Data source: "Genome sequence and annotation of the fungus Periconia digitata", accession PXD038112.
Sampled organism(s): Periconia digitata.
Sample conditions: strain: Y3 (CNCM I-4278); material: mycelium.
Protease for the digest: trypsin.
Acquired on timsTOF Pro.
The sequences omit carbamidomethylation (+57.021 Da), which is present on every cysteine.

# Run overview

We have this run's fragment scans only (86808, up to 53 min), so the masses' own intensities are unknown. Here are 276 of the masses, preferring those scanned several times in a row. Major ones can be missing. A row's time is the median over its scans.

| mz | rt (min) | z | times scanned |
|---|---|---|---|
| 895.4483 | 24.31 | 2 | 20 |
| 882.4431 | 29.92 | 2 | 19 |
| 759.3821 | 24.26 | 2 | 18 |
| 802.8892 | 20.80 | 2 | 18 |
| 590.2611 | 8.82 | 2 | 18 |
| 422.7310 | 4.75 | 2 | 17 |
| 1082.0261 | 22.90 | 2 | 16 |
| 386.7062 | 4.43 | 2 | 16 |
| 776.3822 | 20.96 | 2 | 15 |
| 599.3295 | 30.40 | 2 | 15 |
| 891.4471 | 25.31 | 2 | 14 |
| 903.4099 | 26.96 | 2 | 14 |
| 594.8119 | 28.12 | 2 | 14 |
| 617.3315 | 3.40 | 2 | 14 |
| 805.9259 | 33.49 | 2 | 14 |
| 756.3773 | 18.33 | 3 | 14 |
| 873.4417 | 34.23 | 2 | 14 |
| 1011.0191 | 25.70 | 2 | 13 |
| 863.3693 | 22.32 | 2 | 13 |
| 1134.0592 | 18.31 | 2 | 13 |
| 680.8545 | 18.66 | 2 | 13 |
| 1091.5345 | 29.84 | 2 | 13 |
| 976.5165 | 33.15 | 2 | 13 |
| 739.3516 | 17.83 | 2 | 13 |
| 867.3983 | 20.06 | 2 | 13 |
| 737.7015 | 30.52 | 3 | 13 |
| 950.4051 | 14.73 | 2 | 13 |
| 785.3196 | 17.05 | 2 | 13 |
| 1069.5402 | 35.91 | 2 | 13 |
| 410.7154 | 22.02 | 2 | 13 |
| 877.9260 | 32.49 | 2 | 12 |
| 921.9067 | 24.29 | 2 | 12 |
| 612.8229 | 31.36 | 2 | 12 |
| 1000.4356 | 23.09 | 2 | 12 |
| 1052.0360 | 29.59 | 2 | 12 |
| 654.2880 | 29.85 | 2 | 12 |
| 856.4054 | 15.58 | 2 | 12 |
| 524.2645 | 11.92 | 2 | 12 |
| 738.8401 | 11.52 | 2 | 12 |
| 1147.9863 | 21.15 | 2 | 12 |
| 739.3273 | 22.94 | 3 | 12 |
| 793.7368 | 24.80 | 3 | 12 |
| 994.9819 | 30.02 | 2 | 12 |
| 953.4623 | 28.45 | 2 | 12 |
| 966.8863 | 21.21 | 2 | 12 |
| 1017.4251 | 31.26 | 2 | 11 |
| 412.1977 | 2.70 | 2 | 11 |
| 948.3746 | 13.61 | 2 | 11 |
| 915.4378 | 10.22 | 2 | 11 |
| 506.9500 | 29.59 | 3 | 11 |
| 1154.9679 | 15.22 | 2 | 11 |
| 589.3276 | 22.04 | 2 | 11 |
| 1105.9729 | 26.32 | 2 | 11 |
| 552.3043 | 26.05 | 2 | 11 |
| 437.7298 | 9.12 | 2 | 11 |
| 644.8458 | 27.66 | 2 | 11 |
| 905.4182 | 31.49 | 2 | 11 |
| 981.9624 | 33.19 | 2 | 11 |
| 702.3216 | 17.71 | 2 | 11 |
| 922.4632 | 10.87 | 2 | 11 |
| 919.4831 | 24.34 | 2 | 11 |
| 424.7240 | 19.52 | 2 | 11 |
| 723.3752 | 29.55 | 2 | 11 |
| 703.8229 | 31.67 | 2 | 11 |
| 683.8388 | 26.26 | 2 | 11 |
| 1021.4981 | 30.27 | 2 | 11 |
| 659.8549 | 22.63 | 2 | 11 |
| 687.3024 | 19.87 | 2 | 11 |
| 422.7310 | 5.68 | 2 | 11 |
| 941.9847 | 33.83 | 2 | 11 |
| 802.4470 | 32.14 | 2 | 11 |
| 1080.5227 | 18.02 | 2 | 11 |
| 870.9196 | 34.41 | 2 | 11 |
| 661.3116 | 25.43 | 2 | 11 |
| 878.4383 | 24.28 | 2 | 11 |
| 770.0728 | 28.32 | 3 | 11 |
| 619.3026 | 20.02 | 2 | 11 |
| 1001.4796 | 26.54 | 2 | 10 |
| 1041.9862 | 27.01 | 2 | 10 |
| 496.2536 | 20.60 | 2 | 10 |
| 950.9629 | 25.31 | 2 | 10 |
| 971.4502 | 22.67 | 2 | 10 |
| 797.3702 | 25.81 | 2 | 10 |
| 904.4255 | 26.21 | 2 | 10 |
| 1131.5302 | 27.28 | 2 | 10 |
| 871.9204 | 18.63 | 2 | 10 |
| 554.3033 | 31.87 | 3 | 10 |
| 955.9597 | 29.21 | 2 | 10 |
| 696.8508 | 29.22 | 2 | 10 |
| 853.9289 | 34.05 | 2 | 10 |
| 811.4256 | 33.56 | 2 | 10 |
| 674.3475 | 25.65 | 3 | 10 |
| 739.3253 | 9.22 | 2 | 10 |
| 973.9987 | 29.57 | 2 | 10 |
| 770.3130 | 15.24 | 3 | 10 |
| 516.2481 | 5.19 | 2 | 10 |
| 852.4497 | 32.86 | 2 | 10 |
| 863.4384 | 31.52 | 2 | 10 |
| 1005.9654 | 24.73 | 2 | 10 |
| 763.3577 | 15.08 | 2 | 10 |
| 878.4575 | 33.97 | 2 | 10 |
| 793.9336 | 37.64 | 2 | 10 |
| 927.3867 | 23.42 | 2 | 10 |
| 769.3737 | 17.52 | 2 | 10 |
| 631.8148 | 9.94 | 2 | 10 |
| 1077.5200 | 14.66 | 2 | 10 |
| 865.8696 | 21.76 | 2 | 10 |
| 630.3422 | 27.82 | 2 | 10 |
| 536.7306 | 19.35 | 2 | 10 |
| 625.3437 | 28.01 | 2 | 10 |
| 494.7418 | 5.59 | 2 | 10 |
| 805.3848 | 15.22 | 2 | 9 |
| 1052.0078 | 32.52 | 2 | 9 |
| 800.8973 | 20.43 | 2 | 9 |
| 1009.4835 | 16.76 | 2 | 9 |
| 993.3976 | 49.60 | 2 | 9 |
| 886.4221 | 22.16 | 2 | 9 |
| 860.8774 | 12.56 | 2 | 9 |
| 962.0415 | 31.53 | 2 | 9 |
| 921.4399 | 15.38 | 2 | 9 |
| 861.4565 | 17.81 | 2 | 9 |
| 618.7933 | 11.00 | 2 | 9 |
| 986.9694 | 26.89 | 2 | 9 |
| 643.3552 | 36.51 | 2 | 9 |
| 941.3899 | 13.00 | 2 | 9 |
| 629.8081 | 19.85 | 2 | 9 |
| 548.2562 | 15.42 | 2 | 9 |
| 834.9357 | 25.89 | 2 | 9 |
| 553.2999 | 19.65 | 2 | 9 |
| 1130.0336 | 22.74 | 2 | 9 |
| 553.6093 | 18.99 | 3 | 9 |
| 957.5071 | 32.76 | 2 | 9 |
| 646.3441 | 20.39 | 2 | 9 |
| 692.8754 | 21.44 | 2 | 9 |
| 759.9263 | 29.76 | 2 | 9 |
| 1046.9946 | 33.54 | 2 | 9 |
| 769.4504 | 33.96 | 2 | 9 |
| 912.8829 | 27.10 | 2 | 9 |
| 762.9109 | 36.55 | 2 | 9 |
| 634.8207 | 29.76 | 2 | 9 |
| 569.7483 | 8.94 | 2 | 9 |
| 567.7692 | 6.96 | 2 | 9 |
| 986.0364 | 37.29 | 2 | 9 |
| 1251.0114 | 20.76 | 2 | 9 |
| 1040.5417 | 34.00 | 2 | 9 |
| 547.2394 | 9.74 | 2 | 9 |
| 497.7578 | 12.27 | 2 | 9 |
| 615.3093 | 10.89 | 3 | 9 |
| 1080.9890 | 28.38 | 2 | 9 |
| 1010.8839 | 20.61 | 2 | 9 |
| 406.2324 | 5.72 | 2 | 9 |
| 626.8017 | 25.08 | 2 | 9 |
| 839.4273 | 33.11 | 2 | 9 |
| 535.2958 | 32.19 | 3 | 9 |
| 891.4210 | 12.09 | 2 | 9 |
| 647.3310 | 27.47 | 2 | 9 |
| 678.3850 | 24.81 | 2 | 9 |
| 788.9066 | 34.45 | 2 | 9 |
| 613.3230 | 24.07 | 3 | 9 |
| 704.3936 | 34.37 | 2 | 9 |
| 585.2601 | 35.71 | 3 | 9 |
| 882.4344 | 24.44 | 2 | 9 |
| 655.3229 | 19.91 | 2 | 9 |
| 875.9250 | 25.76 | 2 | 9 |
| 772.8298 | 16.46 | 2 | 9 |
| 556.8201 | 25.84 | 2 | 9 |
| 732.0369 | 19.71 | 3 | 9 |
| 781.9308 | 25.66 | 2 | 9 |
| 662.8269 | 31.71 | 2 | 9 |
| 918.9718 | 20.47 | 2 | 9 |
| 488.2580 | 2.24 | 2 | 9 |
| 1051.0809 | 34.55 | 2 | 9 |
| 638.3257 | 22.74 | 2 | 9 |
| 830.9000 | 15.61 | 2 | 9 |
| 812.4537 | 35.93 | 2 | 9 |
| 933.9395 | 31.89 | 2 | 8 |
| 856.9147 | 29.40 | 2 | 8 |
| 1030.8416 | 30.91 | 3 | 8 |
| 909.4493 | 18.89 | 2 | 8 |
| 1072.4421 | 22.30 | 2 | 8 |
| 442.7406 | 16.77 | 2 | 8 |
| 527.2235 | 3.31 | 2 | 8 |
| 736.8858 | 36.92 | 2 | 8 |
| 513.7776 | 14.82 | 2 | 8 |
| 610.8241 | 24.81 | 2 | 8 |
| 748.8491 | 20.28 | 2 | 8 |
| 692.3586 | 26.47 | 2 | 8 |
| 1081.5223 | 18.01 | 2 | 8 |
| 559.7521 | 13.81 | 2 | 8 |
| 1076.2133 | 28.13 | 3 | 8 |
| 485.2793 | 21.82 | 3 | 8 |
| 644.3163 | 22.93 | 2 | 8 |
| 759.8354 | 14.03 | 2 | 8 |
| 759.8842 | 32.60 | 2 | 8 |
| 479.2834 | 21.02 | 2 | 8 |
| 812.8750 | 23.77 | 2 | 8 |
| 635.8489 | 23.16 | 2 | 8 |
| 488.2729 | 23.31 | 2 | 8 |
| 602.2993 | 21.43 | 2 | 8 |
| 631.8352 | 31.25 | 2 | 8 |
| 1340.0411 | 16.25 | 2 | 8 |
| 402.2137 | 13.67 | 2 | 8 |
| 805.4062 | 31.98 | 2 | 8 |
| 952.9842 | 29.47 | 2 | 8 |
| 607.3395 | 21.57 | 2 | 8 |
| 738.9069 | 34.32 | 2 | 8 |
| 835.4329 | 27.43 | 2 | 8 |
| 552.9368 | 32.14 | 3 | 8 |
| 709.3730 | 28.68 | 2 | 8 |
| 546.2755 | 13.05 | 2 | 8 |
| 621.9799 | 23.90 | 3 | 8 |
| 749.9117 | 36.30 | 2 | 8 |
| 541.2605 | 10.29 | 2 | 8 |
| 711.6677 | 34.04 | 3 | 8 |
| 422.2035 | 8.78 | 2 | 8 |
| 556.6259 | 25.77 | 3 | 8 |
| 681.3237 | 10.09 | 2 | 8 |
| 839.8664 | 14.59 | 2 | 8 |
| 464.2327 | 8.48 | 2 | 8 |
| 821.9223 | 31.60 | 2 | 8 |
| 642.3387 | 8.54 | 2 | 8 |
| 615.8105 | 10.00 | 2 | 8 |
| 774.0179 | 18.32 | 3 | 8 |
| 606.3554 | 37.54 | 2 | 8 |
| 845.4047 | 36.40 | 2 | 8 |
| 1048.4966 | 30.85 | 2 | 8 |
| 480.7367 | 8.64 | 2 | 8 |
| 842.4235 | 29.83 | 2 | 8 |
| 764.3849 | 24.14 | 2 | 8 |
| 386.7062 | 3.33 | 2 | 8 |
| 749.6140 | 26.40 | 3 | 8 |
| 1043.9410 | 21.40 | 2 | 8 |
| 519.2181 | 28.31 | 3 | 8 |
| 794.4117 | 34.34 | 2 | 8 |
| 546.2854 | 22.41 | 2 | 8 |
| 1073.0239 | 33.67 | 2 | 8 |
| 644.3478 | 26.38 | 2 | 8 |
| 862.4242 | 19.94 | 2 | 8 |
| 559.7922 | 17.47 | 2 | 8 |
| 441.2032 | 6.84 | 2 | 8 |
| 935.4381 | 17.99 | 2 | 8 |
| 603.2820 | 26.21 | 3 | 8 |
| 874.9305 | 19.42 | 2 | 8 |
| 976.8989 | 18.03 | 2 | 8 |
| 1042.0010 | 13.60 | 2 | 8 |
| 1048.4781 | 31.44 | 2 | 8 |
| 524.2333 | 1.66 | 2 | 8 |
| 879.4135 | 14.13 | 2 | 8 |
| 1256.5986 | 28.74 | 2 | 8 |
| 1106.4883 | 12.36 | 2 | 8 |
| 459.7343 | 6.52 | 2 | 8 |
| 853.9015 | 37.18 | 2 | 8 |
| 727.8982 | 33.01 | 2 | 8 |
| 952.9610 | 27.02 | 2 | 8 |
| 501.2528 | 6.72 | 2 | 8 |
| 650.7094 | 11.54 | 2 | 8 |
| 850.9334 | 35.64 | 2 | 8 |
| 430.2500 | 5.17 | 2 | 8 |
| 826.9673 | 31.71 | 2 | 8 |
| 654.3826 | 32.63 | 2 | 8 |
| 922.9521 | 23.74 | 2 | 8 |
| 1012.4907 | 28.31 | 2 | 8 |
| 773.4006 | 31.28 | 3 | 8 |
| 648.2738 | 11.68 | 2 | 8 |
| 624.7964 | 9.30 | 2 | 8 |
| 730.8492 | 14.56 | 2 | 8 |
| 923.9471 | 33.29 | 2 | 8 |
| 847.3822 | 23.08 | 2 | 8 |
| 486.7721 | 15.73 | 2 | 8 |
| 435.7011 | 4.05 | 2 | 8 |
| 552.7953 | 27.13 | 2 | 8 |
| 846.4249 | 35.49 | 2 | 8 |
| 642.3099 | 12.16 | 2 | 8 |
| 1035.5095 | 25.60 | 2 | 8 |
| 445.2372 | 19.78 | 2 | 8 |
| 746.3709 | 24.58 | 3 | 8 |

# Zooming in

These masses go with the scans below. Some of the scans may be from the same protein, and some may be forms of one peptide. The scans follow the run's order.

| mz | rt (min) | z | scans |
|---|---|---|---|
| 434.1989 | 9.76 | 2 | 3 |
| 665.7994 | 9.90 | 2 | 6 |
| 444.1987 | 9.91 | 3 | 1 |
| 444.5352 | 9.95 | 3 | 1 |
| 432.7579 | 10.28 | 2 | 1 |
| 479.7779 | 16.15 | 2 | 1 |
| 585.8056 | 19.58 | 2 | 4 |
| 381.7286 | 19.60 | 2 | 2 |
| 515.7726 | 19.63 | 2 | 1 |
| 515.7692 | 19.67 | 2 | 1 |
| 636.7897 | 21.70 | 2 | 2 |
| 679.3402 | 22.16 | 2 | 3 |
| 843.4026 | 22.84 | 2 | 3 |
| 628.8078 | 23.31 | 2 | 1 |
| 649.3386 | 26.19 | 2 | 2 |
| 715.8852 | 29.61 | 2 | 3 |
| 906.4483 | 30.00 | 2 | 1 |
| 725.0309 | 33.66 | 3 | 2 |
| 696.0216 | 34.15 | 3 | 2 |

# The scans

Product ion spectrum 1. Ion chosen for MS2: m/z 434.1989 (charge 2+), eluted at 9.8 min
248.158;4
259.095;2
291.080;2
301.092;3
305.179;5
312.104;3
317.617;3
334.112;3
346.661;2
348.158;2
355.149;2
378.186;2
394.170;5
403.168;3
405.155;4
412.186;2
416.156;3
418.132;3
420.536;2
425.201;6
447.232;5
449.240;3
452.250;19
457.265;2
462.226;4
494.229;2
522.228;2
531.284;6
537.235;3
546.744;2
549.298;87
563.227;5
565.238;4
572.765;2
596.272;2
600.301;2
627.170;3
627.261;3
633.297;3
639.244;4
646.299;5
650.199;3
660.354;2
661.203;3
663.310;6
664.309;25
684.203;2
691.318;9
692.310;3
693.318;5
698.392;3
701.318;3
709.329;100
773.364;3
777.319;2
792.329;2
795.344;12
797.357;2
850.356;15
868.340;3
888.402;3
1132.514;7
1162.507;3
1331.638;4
Identified fragments: 248.158 (y2+ +TK); 305.179 (y3+ +G); 452.250 (y4+ +F); 549.298 (y5+ +P); 709.329 (y6+ +C); 416.156 (b4+); 563.227 (b5+ +F); 531.284 (y5-H2O+); 691.318 (y6-H2O+); 301.092 (b3-H2O+); 405.155 (internal CPF)
Ranking:
#1 GTCPFGTK (firm)
From: Peptide hydrolase (PDIGIT_LOCUS10627, A0A9W4UK89)

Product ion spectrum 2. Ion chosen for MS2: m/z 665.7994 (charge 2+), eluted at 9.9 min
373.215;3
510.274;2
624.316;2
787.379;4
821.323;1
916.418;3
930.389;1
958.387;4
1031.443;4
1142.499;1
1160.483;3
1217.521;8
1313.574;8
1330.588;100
Identified fragments: 373.215 (y3+ +PTR); 510.274 (y4+ +H); 624.316 (y5+ +N); 787.379 (y6+ +Y); 916.418 (y7+ +E); 1031.443 (y8+ +D); 1160.483 (y9+ +E); 1217.521 (y10+ +G); 821.323 (b7+); 958.387 (b8+ +H); 930.389 (a8+); 1330.588 (p+)
Ranking:
#1 LGEDEYNHPTR (firm)
From: Peptide hydrolase (PDIGIT_LOCUS10627, A0A9W4UK89)

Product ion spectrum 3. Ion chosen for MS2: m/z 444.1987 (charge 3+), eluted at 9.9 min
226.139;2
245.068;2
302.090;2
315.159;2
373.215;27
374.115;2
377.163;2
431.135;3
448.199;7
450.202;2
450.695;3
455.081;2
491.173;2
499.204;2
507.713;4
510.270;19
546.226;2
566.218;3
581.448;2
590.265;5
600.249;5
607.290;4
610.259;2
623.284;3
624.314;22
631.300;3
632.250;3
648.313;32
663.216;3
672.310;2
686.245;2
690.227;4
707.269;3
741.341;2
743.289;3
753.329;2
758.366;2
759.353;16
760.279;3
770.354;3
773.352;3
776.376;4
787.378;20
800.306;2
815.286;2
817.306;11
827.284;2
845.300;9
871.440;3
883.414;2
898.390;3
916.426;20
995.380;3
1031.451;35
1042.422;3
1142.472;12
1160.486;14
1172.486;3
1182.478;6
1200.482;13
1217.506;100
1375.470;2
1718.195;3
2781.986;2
The same neutral mass as scan 2, in a different charge state and at about the same time. Recurring here: that scan's y3+, y4+, y5+, y6+, y7+, y8+, y9+ and y10+.
Identified fragments: 373.215 (y3+ +PTR); 510.270 (y4+ +H); 624.314 (y5+ +N); 787.378 (y6+ +Y); 916.426 (y7+ +E); 1031.451 (y8+ +D); 1160.486 (y9+ +E); 1217.506 (y10+ +G); 607.290 (y5-NH3+); 770.354 (y6-NH3+); 450.202 (y7-NH3++); 507.713 (y8-NH3++); 1142.472 (y9-H2O+); 1200.482 (y10-NH3+); 600.249 (y10-H2O++); 374.115 (internal EDE); 431.135 (internal GEDE)
Ranking:
#1 LGEDEYNHPTR (firm)
From: Peptide hydrolase (PDIGIT_LOCUS10627, A0A9W4UK89)

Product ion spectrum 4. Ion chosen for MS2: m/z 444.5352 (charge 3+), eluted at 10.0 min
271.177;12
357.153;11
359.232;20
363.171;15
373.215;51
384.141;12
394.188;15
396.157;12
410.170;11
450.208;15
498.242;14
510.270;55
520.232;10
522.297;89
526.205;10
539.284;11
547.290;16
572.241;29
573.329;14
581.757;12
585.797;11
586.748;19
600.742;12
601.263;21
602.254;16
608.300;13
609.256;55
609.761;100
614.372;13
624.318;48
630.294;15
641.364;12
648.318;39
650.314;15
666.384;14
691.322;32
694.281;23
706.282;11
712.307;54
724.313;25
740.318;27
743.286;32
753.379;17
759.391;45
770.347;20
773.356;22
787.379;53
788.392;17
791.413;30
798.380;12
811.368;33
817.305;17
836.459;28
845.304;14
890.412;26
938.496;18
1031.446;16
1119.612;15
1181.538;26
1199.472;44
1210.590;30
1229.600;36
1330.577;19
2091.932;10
Identified fragments: 373.215 (y3+ +PTR); 510.270 (y4+ +H); 624.318 (y5+ +N); 787.379 (y6+ +Y); 394.188 (y6++); 1031.446 (y8+ +DE); 609.256 (y10++ +GE); 770.347 (y6-NH3+); 572.241 (y9-NH3++); 600.742 (y10-NH3++); 526.205 (b5-H2O+); 450.208 (internal NHPT); 609.761 (y10++ isotope)
Ranking:
#1 LGEDEYNHPTR at M+1 (firm)
From: Peptide hydrolase (PDIGIT_LOCUS10627, A0A9W4UK89)

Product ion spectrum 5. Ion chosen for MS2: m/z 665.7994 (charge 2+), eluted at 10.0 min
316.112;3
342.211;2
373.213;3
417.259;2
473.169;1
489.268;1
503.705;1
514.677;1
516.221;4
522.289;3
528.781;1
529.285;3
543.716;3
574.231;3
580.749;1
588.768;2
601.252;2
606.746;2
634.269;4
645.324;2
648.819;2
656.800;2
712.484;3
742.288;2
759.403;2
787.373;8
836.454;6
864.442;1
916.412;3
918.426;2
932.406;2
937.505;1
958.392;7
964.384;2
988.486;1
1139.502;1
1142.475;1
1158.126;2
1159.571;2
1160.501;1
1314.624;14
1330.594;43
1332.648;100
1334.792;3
Same precursor as scan 2 and at about the same time. The peaks in common include scan 2's b8+, y3+, y6+, y7+ and y9+.
Identified fragments: 373.213 (y3+ +PTR); 787.373 (y6+ +YNH); 916.412 (y7+ +E); 516.221 (y8++ +D); 1160.501 (y9+ +E); 580.749 (y9++); 958.392 (b8+); 1142.475 (y9-H2O+); 656.800 (p-H2O++)
Ranking:
#1 LGEDEYNHPTR (good)
From: Peptide hydrolase (PDIGIT_LOCUS10627, A0A9W4UK89)

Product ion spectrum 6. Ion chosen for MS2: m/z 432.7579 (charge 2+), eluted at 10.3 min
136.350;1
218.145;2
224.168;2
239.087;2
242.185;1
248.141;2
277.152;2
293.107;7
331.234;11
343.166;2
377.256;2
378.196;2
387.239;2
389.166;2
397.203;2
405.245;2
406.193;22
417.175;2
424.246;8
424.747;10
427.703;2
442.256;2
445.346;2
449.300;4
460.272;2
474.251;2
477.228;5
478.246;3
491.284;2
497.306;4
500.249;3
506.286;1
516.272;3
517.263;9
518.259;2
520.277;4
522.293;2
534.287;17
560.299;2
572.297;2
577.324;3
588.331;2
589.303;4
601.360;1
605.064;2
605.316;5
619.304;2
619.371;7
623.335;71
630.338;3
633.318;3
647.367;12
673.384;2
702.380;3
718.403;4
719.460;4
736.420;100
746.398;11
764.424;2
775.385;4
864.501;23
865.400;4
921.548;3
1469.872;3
Identified fragments: 218.145 (y2+ +AK); 331.234 (y3+ +I); 460.272 (y4+ +E); 623.335 (y5+ +Y); 736.420 (y6+ +L); 242.185 (b2+ +KL); 405.245 (b3+ +Y); 534.287 (b4+ +E); 647.367 (b5+ +I); 718.403 (b6+ +A); 442.256 (y4-H2O+); 605.316 (y5-H2O+); 387.239 (b3-H2O+); 516.272 (b4-H2O+); 517.263 (b4-NH3+); 630.338 (b5-NH3+); 377.256 (a3+); 619.371 (a5+); 424.246 (p-NH3++); 277.152 (internal LY); 406.193 (internal LYE); 477.228 (internal YEIA)
Ranking:
#1 KLYEIAK (firm)
From: Peptide hydrolase (PDIGIT_LOCUS10627, A0A9W4UK89)

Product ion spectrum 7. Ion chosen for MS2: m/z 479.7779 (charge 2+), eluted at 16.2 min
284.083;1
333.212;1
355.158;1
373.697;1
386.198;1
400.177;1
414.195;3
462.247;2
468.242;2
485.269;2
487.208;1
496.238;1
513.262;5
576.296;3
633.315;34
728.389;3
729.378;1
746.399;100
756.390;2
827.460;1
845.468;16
Identified fragments: 333.212 (y3+ +VSK); 462.247 (y4+ +E); 576.296 (y5+ +N); 633.315 (y6+ +G); 746.399 (y7+ +L); 845.468 (y8+ +V); 728.389 (y7-H2O+); 729.378 (y7-NH3+); 827.460 (y8-H2O+); 400.177 (internal GNEV); 414.195 (internal LGNE)
Ranking:
#1 LVLGNEVSK (firm)
From: Peptide hydrolase (PDIGIT_LOCUS10627, A0A9W4UK89)

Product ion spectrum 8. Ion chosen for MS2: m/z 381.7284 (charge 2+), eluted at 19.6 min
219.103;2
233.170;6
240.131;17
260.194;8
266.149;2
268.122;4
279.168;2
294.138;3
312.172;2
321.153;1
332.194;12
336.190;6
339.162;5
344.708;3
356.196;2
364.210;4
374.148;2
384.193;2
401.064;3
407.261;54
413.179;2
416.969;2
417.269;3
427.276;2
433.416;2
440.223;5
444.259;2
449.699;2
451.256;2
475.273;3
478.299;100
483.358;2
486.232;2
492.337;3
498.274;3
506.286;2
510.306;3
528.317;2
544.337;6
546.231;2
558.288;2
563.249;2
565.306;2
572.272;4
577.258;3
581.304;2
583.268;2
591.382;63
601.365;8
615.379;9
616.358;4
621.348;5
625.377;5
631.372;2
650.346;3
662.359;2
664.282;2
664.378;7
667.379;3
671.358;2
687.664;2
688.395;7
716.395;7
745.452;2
Identified fragments: 260.194 (y2+ +IK); 407.261 (y3+ +F); 478.299 (y4+ +A); 591.382 (y5+ +I); 356.196 (b4+); 688.395 (y6-NH3+); 344.708 (y6-NH3++); 268.122 (b3-NH3+); 339.162 (b4-NH3+); 486.232 (b5-NH3+); 332.194 (internal IAF)
Ranking:
#1 GNIAFIK (tentative)
From: Peptide hydrolase (PDIGIT_LOCUS10627, A0A9W4UK89), if the peptide is right

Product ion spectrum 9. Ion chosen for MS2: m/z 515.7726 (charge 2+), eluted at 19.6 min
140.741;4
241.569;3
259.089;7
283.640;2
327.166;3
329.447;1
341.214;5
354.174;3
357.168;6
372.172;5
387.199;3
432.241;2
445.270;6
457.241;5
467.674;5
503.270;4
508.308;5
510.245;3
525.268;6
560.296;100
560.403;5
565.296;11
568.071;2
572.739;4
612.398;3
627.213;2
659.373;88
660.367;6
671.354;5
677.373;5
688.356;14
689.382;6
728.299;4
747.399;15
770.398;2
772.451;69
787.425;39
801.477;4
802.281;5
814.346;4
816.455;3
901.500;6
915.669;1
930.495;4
Identified fragments: 432.241 (y4+); 503.270 (y5+ +A); 560.296 (y6+ +G); 659.373 (y7+ +V); 772.451 (y8+ +I); 901.500 (y9+ +E); 259.089 (b2+ +EE); 372.172 (b3+ +I); 510.245 (b5-H2O+); 341.214 (internal IVGA)
Ranking:
#1 EEIVGAIDGK (firm)
From: PEBP-like protein (PDIGIT_LOCUS4040, A0A9W4U811)

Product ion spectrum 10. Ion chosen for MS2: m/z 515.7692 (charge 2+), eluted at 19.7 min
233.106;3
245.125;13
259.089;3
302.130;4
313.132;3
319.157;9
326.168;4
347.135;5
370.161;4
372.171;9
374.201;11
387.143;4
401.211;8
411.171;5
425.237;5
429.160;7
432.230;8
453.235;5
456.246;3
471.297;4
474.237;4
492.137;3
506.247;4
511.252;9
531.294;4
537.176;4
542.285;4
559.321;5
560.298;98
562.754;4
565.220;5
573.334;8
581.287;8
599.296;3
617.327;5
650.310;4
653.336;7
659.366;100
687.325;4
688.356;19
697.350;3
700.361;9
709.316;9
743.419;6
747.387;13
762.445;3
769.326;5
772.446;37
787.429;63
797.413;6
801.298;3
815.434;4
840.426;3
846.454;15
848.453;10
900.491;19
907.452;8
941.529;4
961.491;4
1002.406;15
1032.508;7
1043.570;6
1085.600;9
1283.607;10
The same precursor as scan 9 and at about the same time. The peaks in common include scan 9's b2+, b3+, y6+, y7+ and y8+.
Identified fragments: 319.157 (y3+ +DGK); 560.298 (y6+ +GAI); 659.366 (y7+ +V); 772.446 (y8+ +I); 259.089 (b2+ +EE); 372.171 (b3+ +I); 599.296 (b6+ +VGA); 302.130 (y3-NH3+); 542.285 (y6-H2O+); 581.287 (b6-H2O+)
Ranking:
#1 EEIVGAIDGK (firm)
From: PEBP-like protein (PDIGIT_LOCUS4040, A0A9W4U811)

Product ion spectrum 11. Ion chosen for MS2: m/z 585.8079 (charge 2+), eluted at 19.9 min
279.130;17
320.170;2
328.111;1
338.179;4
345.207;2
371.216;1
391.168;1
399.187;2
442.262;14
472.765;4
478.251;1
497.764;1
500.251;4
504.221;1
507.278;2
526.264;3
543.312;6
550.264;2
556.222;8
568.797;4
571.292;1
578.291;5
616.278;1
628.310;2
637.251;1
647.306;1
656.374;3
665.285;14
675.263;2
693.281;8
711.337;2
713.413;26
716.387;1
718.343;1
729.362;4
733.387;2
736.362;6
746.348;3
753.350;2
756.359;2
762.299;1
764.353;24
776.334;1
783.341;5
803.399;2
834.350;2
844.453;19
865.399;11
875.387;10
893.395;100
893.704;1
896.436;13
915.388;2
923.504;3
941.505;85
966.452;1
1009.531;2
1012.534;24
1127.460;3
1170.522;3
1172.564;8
Identified fragments: 345.207 (y3+ +PTK); 442.262 (y4+ +P); 543.312 (y5+ +T); 713.413 (y7+ +GL); 844.453 (y8+ +M); 941.505 (y9+ +P); 1012.534 (y10+ +A); 628.310 (b7+); 729.362 (b8+ +T); 923.504 (y9-H2O+); 497.764 (y10-H2O++); 711.337 (b8-H2O+); 500.251 (internal PMGLT)
Ranking:
#1 SAAPMGLTPPTK (firm)
From: Peptide hydrolase (PDIGIT_LOCUS10627, A0A9W4UK89)

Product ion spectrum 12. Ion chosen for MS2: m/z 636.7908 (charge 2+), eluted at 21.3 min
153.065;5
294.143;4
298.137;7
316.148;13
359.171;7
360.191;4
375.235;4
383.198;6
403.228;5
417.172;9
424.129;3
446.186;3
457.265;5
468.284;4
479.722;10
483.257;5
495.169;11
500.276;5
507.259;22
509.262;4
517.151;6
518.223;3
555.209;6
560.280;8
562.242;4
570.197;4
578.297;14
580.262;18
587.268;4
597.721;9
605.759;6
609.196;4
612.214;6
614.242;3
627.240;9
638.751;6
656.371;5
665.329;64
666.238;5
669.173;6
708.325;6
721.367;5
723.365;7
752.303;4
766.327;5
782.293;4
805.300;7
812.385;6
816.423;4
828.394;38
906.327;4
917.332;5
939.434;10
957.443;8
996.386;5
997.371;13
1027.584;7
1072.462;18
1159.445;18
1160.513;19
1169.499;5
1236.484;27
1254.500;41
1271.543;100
Identified fragments: 360.191 (y4+); 507.259 (y5+ +F); 578.297 (y6+ +A); 665.329 (y7+ +S); 828.394 (y8+ +Y); 957.443 (y9+ +E); 1072.462 (y10+ +D); 580.262 (y11++ +S); 316.148 (b3+ +LSD); 766.327 (b7+); 939.434 (y9-H2O+); 298.137 (b3-H2O+); 495.169 (internal SDEY)
Ranking:
#1 LSDEYSAFGAGR (firm)
From: PEBP-like protein (PDIGIT_LOCUS4040, A0A9W4U811)

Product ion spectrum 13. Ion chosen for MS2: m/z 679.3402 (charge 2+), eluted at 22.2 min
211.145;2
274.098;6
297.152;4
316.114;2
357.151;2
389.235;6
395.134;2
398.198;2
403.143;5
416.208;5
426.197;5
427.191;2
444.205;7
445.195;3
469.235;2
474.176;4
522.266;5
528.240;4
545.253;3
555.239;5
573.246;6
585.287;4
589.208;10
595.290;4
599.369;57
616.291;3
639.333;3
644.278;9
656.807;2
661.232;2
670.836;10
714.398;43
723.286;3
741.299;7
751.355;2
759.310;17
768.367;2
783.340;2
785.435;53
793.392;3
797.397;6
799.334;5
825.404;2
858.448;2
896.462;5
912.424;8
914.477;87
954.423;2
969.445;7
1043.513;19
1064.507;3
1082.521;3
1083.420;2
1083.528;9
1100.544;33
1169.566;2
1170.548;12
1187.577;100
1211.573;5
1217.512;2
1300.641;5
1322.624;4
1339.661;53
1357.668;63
Identified fragments: 389.235 (y3+ +IEK); 599.369 (y5+ +PI); 714.398 (y6+ +D); 785.435 (y7+ +A); 914.477 (y8+ +E); 1043.513 (y9+ +E); 522.266 (y9++); 1100.544 (y10+ +G); 1187.577 (y11+ +S); 1300.641 (y12+ +L); 444.205 (b5+); 573.246 (b6+ +E); 644.278 (b7+ +A); 759.310 (b8+ +D); 969.445 (b10+ +PI); 1082.521 (b11+ +I); 1211.573 (b12+ +E); 896.462 (y8-H2O+); 1083.528 (y10-NH3+); 1169.566 (y11-H2O+); 1170.548 (y11-NH3+); 585.287 (y11-H2O++); 297.152 (b4-H2O+); 426.197 (b5-H2O+); 555.239 (b6-H2O+); 741.299 (b8-H2O+); 1064.507 (b11-H2O+); 416.208 (a5+); 545.253 (a6+); 616.291 (a7+); 670.836 (p-NH3++); 1357.668 (p+); 316.114 (internal GEE); 403.143 (internal SGEE)
Ranking:
#1 GLSGEEADPIIEK (firm)
From: Peptide hydrolase (PDIGIT_LOCUS10627, A0A9W4UK89)

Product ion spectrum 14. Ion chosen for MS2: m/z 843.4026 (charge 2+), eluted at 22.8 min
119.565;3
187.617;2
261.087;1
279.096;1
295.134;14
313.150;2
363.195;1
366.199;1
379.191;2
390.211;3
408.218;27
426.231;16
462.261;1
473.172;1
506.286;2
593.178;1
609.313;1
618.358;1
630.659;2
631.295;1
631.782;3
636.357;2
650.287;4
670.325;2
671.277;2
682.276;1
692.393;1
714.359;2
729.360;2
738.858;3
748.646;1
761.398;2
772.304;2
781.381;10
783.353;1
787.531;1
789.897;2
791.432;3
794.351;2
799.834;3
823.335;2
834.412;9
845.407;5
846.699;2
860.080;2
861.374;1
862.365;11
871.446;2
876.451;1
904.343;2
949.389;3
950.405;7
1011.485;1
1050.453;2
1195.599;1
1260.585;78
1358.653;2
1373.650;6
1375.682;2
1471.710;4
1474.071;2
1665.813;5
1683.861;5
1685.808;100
Identified fragments: 650.287 (y7+); 862.365 (y9+ +PD); 949.389 (y10+ +S); 1050.453 (y11+ +T); 1260.585 (y13+ +PL); 1373.650 (y14+ +I); 313.150 (b3+ +NPT); 426.231 (b4+ +I); 636.357 (b6+ +PL); 729.360 (y15-NH3++); 295.134 (b3-H2O+); 408.218 (b4-H2O+); 618.358 (b6-H2O+); 834.412 (p-H2O++); 1685.808 (p+)
Ranking:
#1 NPTIPLTSPDCGASGAK (good)
From: PEBP-like protein (PDIGIT_LOCUS4040, A0A9W4U811)

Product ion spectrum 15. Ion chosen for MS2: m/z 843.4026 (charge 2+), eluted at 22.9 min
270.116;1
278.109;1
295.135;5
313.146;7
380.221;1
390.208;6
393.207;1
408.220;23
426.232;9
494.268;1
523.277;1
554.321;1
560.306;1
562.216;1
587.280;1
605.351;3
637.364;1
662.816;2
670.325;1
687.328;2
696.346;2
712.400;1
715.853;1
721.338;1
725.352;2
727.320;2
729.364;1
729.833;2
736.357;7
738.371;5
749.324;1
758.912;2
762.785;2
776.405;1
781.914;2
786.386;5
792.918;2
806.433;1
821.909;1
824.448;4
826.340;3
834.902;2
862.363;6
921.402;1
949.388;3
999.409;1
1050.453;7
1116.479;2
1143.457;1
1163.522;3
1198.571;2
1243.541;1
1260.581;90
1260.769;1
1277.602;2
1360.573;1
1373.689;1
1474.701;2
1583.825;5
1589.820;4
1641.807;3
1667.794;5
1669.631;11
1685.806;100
Same precursor as scan 14 and at about the same time. Shared peaks include that scan's b3+, b4+, y9+, y10+, y11+ and y13+.
Identified fragments: 862.363 (y9+); 949.388 (y10+ +S); 1050.453 (y11+ +T); 1163.522 (y12+ +L); 1260.581 (y13+ +P); 1373.689 (y14+ +I); 687.328 (y14++); 1474.701 (y15+ +T); 786.386 (y16++ +P); 313.146 (b3+ +NPT); 426.232 (b4+ +I); 523.277 (b5+ +P); 824.448 (b8+ +LTS); 1243.541 (y13-NH3+); 729.364 (y15-NH3++); 295.135 (b3-H2O+); 408.220 (b4-H2O+); 806.433 (b8-H2O+); 834.902 (p-NH3++); 1685.806 (p+)
Ranking:
#1 NPTIPLTSPDCGASGAK (firm)
From: PEBP-like protein (PDIGIT_LOCUS4040, A0A9W4U811)

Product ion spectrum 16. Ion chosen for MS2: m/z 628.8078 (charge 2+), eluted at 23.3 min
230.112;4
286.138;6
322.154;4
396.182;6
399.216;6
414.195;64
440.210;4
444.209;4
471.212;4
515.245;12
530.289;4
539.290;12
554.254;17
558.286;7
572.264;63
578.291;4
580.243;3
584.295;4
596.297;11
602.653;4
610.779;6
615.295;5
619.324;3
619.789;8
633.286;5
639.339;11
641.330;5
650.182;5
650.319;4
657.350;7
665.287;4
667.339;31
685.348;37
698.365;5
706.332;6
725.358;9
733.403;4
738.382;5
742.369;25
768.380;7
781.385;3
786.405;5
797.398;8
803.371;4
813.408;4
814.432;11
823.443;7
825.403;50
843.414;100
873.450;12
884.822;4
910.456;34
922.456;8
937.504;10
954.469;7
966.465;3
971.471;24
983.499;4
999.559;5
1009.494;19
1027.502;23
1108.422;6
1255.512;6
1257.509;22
Identified fragments: 230.112 (y2+ +PN); 515.245 (y5+ +TPS); 971.471 (y10+); 286.138 (b3+ +DAV); 414.195 (b4+ +Q); 471.212 (b5+ +G); 572.264 (b6+ +T); 685.348 (b7+ +L); 742.369 (b8+ +G); 843.414 (b9+ +T); 1027.502 (b11+ +PS); 768.380 (y8-H2O+); 396.182 (b4-H2O+); 554.254 (b6-H2O+); 667.339 (b7-H2O+); 825.403 (b9-H2O+); 922.456 (b10-H2O+); 1009.494 (b11-H2O+); 657.350 (a7+)
Ranking:
#1 DAVQGTLGTPSPN (firm)
From: Peptide hydrolase (PDIGIT_LOCUS10627, A0A9W4UK89)

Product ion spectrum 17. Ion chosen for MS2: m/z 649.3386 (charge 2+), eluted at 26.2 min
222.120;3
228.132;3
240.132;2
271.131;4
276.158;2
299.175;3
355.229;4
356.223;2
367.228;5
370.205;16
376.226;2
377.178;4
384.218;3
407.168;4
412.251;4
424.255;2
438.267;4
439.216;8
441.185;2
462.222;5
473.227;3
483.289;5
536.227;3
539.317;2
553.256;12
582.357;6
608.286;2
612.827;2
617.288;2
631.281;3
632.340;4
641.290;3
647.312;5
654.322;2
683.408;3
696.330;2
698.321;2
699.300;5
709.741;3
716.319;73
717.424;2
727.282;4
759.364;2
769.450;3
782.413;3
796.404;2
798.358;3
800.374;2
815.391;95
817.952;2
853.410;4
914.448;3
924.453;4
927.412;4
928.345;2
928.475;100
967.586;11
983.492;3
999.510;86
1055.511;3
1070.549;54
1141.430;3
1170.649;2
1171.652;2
Identified fragments: 276.158 (y2+ +EK); 439.216 (y3+ +Y); 553.256 (y4+ +N); 716.319 (y5+ +Y); 815.391 (y6+ +V); 928.475 (y7+ +I); 999.510 (y8+ +A); 1070.549 (y9+ +A); 228.132 (b3+ +GAV); 299.175 (b4+ +A); 370.205 (b5+ +A); 483.289 (b6+ +I); 582.357 (b7+ +V); 536.227 (y4-NH3+); 698.321 (y5-H2O+); 699.300 (y5-NH3+); 798.358 (y6-NH3+); 355.229 (internal VAAI); 377.178 (internal VYN)
Ranking:
#1 GAVAAIVYNYEK (firm)
From: Peptide hydrolase (PDIGIT_LOCUS10627, A0A9W4UK89)

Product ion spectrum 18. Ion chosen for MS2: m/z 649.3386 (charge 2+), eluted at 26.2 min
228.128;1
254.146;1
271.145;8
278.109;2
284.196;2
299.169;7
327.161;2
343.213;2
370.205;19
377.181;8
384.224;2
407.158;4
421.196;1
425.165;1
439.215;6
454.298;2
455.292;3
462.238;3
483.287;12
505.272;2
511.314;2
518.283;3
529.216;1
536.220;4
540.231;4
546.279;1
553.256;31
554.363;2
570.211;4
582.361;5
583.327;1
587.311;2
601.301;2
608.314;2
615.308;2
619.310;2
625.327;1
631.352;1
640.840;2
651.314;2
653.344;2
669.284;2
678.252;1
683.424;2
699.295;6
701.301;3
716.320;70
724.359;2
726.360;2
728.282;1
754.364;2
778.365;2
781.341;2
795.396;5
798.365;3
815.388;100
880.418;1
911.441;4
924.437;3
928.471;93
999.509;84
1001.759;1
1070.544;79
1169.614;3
The same precursor as scan 17 and at about the same time. Recurring here: that scan's b7+, y3+, y4+, y5+, y6+, y7+, y8+ and y9+.
Identified fragments: 439.215 (y3+ +YEK); 553.256 (y4+ +N); 716.320 (y5+ +Y); 815.388 (y6+ +V); 928.471 (y7+ +I); 999.509 (y8+ +A); 1070.544 (y9+ +A); 1169.614 (y10+ +V); 299.169 (b4+); 370.205 (b5+ +A); 483.287 (b6+ +I); 582.361 (b7+ +V); 699.295 (y5-NH3+); 798.365 (y6-NH3+); 911.441 (y7-NH3+); 455.292 (a6+); 554.363 (a7+); 278.109 (internal YN); 284.196 (internal AIV); 377.181 (internal VYN); 570.211 (internal YNYE)
Ranking:
#1 GAVAAIVYNYEK (firm)
From: Peptide hydrolase (PDIGIT_LOCUS10627, A0A9W4UK89)

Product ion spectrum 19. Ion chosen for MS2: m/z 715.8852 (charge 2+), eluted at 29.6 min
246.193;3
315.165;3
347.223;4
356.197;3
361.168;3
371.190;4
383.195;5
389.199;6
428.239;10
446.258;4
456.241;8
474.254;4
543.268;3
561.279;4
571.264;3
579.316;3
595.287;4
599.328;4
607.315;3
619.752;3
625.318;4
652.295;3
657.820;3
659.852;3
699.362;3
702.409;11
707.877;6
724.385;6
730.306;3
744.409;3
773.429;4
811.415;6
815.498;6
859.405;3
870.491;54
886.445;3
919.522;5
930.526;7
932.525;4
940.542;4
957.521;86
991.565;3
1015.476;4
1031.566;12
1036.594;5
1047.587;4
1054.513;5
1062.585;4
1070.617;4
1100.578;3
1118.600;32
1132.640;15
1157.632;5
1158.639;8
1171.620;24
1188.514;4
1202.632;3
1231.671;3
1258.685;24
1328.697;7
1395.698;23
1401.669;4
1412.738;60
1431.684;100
Identified fragments: 702.409 (y6+); 773.429 (y7+ +A); 870.491 (y8+ +P); 957.521 (y9+ +S); 1070.617 (y10+ +I); 1157.632 (y11+ +S); 579.316 (y11++); 1258.685 (y12+ +T); 361.168 (b4+); 474.254 (b5+ +I); 561.279 (b6+ +S); 456.241 (b5-H2O+); 543.268 (b6-H2O+); 446.258 (a5+); 389.199 (internal TSIS); 625.318 (internal PADLEV)
Ranking:
#1 TATSISPADLEVVK (firm)
From: PEBP-like protein (PDIGIT_LOCUS4040, A0A9W4U811)

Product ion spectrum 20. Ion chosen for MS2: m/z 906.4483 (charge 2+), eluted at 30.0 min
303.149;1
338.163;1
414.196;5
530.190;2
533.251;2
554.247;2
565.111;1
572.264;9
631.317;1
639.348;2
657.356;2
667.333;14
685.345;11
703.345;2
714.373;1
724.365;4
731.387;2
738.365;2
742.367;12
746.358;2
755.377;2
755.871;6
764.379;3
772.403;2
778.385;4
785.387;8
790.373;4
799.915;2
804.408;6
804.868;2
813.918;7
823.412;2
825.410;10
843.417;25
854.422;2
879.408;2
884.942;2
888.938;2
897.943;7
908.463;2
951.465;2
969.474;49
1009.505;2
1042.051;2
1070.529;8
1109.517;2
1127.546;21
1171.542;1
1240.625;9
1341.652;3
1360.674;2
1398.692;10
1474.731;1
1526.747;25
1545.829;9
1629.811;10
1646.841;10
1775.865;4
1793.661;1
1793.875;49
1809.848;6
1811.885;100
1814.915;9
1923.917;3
Against scan 16, this peptide measures about 555.28 Da heavier. Shared peaks include scan 16's b4+, b6+, b7+, b8+ and b9+. Shifted by that mass: that scan's y2+ to 785.387 (y7+ here), y5+ to 1070.529 (y10+ here), y10+ to 1526.747 (y15+ here).
Identified fragments: 338.163 (y3+ +ATF); 785.387 (y7+); 969.474 (y9+ +PS); 1070.529 (y10+ +T); 1127.546 (y11+ +G); 1240.625 (y12+ +L); 1341.652 (y13+ +T); 1398.692 (y14+ +G); 1526.747 (y15+ +Q); 414.196 (b4+); 572.264 (b6+ +GT); 685.345 (b7+ +L); 742.367 (b8+ +G); 843.417 (b9+ +T); 1474.731 (b15+); 854.422 (y8-H2O+); 951.465 (y9-H2O+); 1109.517 (y11-H2O+); 755.377 (y15-NH3++); 804.408 (y16-H2O++); 554.247 (b6-H2O+); 667.333 (b7-H2O+); 724.365 (b8-H2O+); 825.410 (b9-H2O+); 1009.505 (b11-H2O+); 764.379 (b16-H2O++); 657.356 (a7+); 714.373 (a8+); 897.943 (p-NH3++); 1811.885 (p+)
Ranking:
#1 DAVQGTLGTPSPNHVATF (firm)
From: Peptide hydrolase (PDIGIT_LOCUS10627, A0A9W4UK89)

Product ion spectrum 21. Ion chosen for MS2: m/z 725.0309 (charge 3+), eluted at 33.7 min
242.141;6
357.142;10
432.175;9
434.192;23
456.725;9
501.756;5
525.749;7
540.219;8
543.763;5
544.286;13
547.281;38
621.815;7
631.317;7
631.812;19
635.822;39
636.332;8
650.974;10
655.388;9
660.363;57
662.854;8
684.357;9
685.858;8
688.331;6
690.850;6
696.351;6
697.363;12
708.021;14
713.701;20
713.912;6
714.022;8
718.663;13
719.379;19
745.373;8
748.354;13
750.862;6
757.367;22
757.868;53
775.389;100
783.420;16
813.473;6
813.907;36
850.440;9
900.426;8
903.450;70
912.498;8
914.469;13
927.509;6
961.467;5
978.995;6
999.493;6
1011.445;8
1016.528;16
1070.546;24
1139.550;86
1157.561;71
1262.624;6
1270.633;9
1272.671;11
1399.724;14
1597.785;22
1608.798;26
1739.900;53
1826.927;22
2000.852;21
Identified fragments: 434.192 (y4+); 547.281 (y5+ +I); 660.363 (y6+ +L); 775.389 (y7+ +D); 903.450 (y8+ +Q); 1016.528 (y9+ +L); 544.286 (y10++ +A); 631.317 (y12++ +SS); 745.373 (y14++ +VE); 850.440 (y16++ +PL); 684.357 (b6+); 783.420 (b7+ +V); 999.493 (b9+ +ES); 543.763 (b10++ +S); 1157.561 (b11+ +A); 1270.633 (b12+ +L); 635.822 (b12++); 757.367 (b14++ +QD); 813.907 (b15++ +L); 1739.900 (b16+ +I); 1826.927 (b17+ +S); 1070.546 (y10-NH3+); 1139.550 (b11-H2O+); 690.850 (b13-H2O++); 748.354 (b14-H2O++); 1608.798 (b15-H2O+)
Ranking:
#1 SEEKPLVESSALQDLISGDR (firm)
From: Peptide hydrolase (PDIGIT_LOCUS10627, A0A9W4UK89)

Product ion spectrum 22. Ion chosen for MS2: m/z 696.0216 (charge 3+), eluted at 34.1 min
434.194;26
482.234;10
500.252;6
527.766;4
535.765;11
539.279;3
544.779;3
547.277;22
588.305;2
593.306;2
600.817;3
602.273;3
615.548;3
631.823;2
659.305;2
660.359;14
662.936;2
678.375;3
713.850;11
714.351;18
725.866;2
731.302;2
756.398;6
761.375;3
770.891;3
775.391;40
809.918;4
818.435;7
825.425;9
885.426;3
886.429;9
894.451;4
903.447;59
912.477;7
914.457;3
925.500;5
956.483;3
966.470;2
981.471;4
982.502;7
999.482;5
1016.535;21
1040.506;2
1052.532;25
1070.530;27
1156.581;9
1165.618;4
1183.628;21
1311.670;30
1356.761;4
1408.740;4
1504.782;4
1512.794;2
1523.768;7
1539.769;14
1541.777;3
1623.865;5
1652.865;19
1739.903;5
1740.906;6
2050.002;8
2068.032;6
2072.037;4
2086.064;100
Relative to scan 21, this peptide measures about 87.03 Da lighter. The peaks in common include scan 21's y4+, y5+, y6+, y7+, y8+ and y9+. Moved by the same mass, divided by the ion's charge: that scan's b9+ to 912.477 (b8+ here), b10++ to 500.252 (b9++ here), b11+ to 1070.530 (b10+ here), b12+ to 1183.628 (b11+ here), b14++ to 713.850 (b13++ here).
Identified fragments: 434.194 (y4+); 547.277 (y5+ +I); 660.359 (y6+ +L); 775.391 (y7+ +D); 903.447 (y8+ +Q); 1016.535 (y9+ +L); 825.425 (b7+); 912.477 (b8+ +S); 999.482 (b9+ +S); 500.252 (b9++); 1070.530 (b10+ +A); 535.765 (b10++); 1183.628 (b11+ +L); 1311.670 (b12+ +Q); 713.850 (b13++ +D); 1539.769 (b14+ +L); 1652.865 (b15+ +I); 1739.903 (b16+ +S); 956.483 (b18++ +GD); 885.426 (y8-H2O+); 886.429 (y8-NH3+); 1156.581 (y11-H2O+); 678.375 (b6-H2O+); 894.451 (b8-H2O+); 981.471 (b9-H2O+); 1052.532 (b10-H2O+); 1165.618 (b11-H2O+); 761.375 (b14-H2O++); 818.435 (b15-NH3++); 2086.064 (p+); 714.351 (b13++ isotope); 1740.906 (b16+ isotope)
Ranking:
#1 EEKPLVESSALQDLISGDR (firm)
From: Peptide hydrolase (PDIGIT_LOCUS10627, A0A9W4UK89)

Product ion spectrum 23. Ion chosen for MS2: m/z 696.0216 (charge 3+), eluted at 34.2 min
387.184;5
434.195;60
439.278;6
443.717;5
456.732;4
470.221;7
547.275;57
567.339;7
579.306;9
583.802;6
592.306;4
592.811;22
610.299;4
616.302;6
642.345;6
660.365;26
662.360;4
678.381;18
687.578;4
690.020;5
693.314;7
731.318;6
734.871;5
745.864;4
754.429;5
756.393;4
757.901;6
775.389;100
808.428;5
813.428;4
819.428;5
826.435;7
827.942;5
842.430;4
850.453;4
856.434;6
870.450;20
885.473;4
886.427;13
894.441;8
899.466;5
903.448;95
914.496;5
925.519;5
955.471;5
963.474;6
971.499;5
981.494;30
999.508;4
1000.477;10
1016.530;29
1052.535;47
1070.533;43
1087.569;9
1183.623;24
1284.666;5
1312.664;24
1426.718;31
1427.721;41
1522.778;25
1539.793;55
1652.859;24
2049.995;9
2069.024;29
The same precursor as scan 22 and at about the same time. Recurring here: that scan's b14+, b15+, y4+, y5+, y6+, y7+, y8+ and y9+.
Identified fragments: 434.195 (y4+); 547.275 (y5+ +I); 660.365 (y6+ +L); 775.389 (y7+ +D); 903.448 (y8+ +Q); 1016.530 (y9+ +L); 1087.569 (y10+ +A); 850.453 (y16++); 914.496 (y17++ +K); 387.184 (b3+ +EEK); 456.732 (b8++); 999.508 (b9+ +S); 1070.533 (b10+ +A); 1183.623 (b11+ +L); 592.306 (b11++); 1426.718 (b13+ +QD); 1539.793 (b14+ +L); 1652.859 (b15+ +I); 870.450 (b16++ +S); 642.345 (y6-H2O+); 886.427 (y8-NH3+); 443.717 (y8-NH3++); 579.306 (b5-H2O+); 678.381 (b6-H2O+); 894.441 (b8-H2O+); 981.494 (b9-H2O+); 1052.535 (b10-H2O+); 583.802 (b11-NH3++); 1522.778 (b14-NH3+); 971.499 (a9+); 690.020 (p-H2O+++); 1427.721 (b13+ isotope)
Ranking:
#1 EEKPLVESSALQDLISGDR (firm)
From: Peptide hydrolase (PDIGIT_LOCUS10627, A0A9W4UK89)

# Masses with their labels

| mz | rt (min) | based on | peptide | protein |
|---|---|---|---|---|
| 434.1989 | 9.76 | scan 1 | GTCPFGTK | Peptide hydrolase (A0A9W4UK89) |
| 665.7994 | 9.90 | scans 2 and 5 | LGEDEYNHPTR | Peptide hydrolase (A0A9W4UK89) |
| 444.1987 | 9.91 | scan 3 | LGEDEYNHPTR | Peptide hydrolase (A0A9W4UK89) |
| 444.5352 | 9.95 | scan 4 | LGEDEYNHPTR at M+1 | Peptide hydrolase (A0A9W4UK89) |
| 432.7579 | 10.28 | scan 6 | KLYEIAK | Peptide hydrolase (A0A9W4UK89) |
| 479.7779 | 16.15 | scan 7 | LVLGNEVSK | Peptide hydrolase (A0A9W4UK89) |
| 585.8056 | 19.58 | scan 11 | SAAPMGLTPPTK | Peptide hydrolase (A0A9W4UK89) |
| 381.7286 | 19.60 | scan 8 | GNIAFIK (only a guess) | Peptide hydrolase (A0A9W4UK89), if the peptide is right |
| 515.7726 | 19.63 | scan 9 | EEIVGAIDGK | PEBP-like protein (A0A9W4U811) |
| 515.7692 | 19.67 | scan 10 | EEIVGAIDGK | PEBP-like protein (A0A9W4U811) |
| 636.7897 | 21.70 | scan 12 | LSDEYSAFGAGR | PEBP-like protein (A0A9W4U811) |
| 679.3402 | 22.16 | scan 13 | GLSGEEADPIIEK | Peptide hydrolase (A0A9W4UK89) |
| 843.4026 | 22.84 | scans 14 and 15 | NPTIPLTSPDCGASGAK | PEBP-like protein (A0A9W4U811) |
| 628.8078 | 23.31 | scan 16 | DAVQGTLGTPSPN | Peptide hydrolase (A0A9W4UK89) |
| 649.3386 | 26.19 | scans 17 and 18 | GAVAAIVYNYEK | Peptide hydrolase (A0A9W4UK89) |
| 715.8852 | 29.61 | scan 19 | TATSISPADLEVVK | PEBP-like protein (A0A9W4U811) |
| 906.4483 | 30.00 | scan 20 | DAVQGTLGTPSPNHVATF | Peptide hydrolase (A0A9W4UK89) |
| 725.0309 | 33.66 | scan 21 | SEEKPLVESSALQDLISGDR | Peptide hydrolase (A0A9W4UK89) |
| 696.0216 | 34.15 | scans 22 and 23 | EEKPLVESSALQDLISGDR | Peptide hydrolase (A0A9W4UK89) |

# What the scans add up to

- Scans 1, 2, 3, 4, 5, 6, 7, 11, 13, 16, 17, 18, 20, 21, 22 and 23: 11 peptides of Peptide hydrolase (PDIGIT_LOCUS10627, A0A9W4UK89). These scans cover residues 43-62, 69-86, 130-150, 186-193 and 201-243 of its 513 residues. Scan 8 may belong here too.
- Scans 9, 10, 12, 14, 15 and 19: 4 peptides of PEBP-like protein (PDIGIT_LOCUS4040, A0A9W4U811). These scans cover residues 37-65, 107-120 and 181-190 of its 205 residues.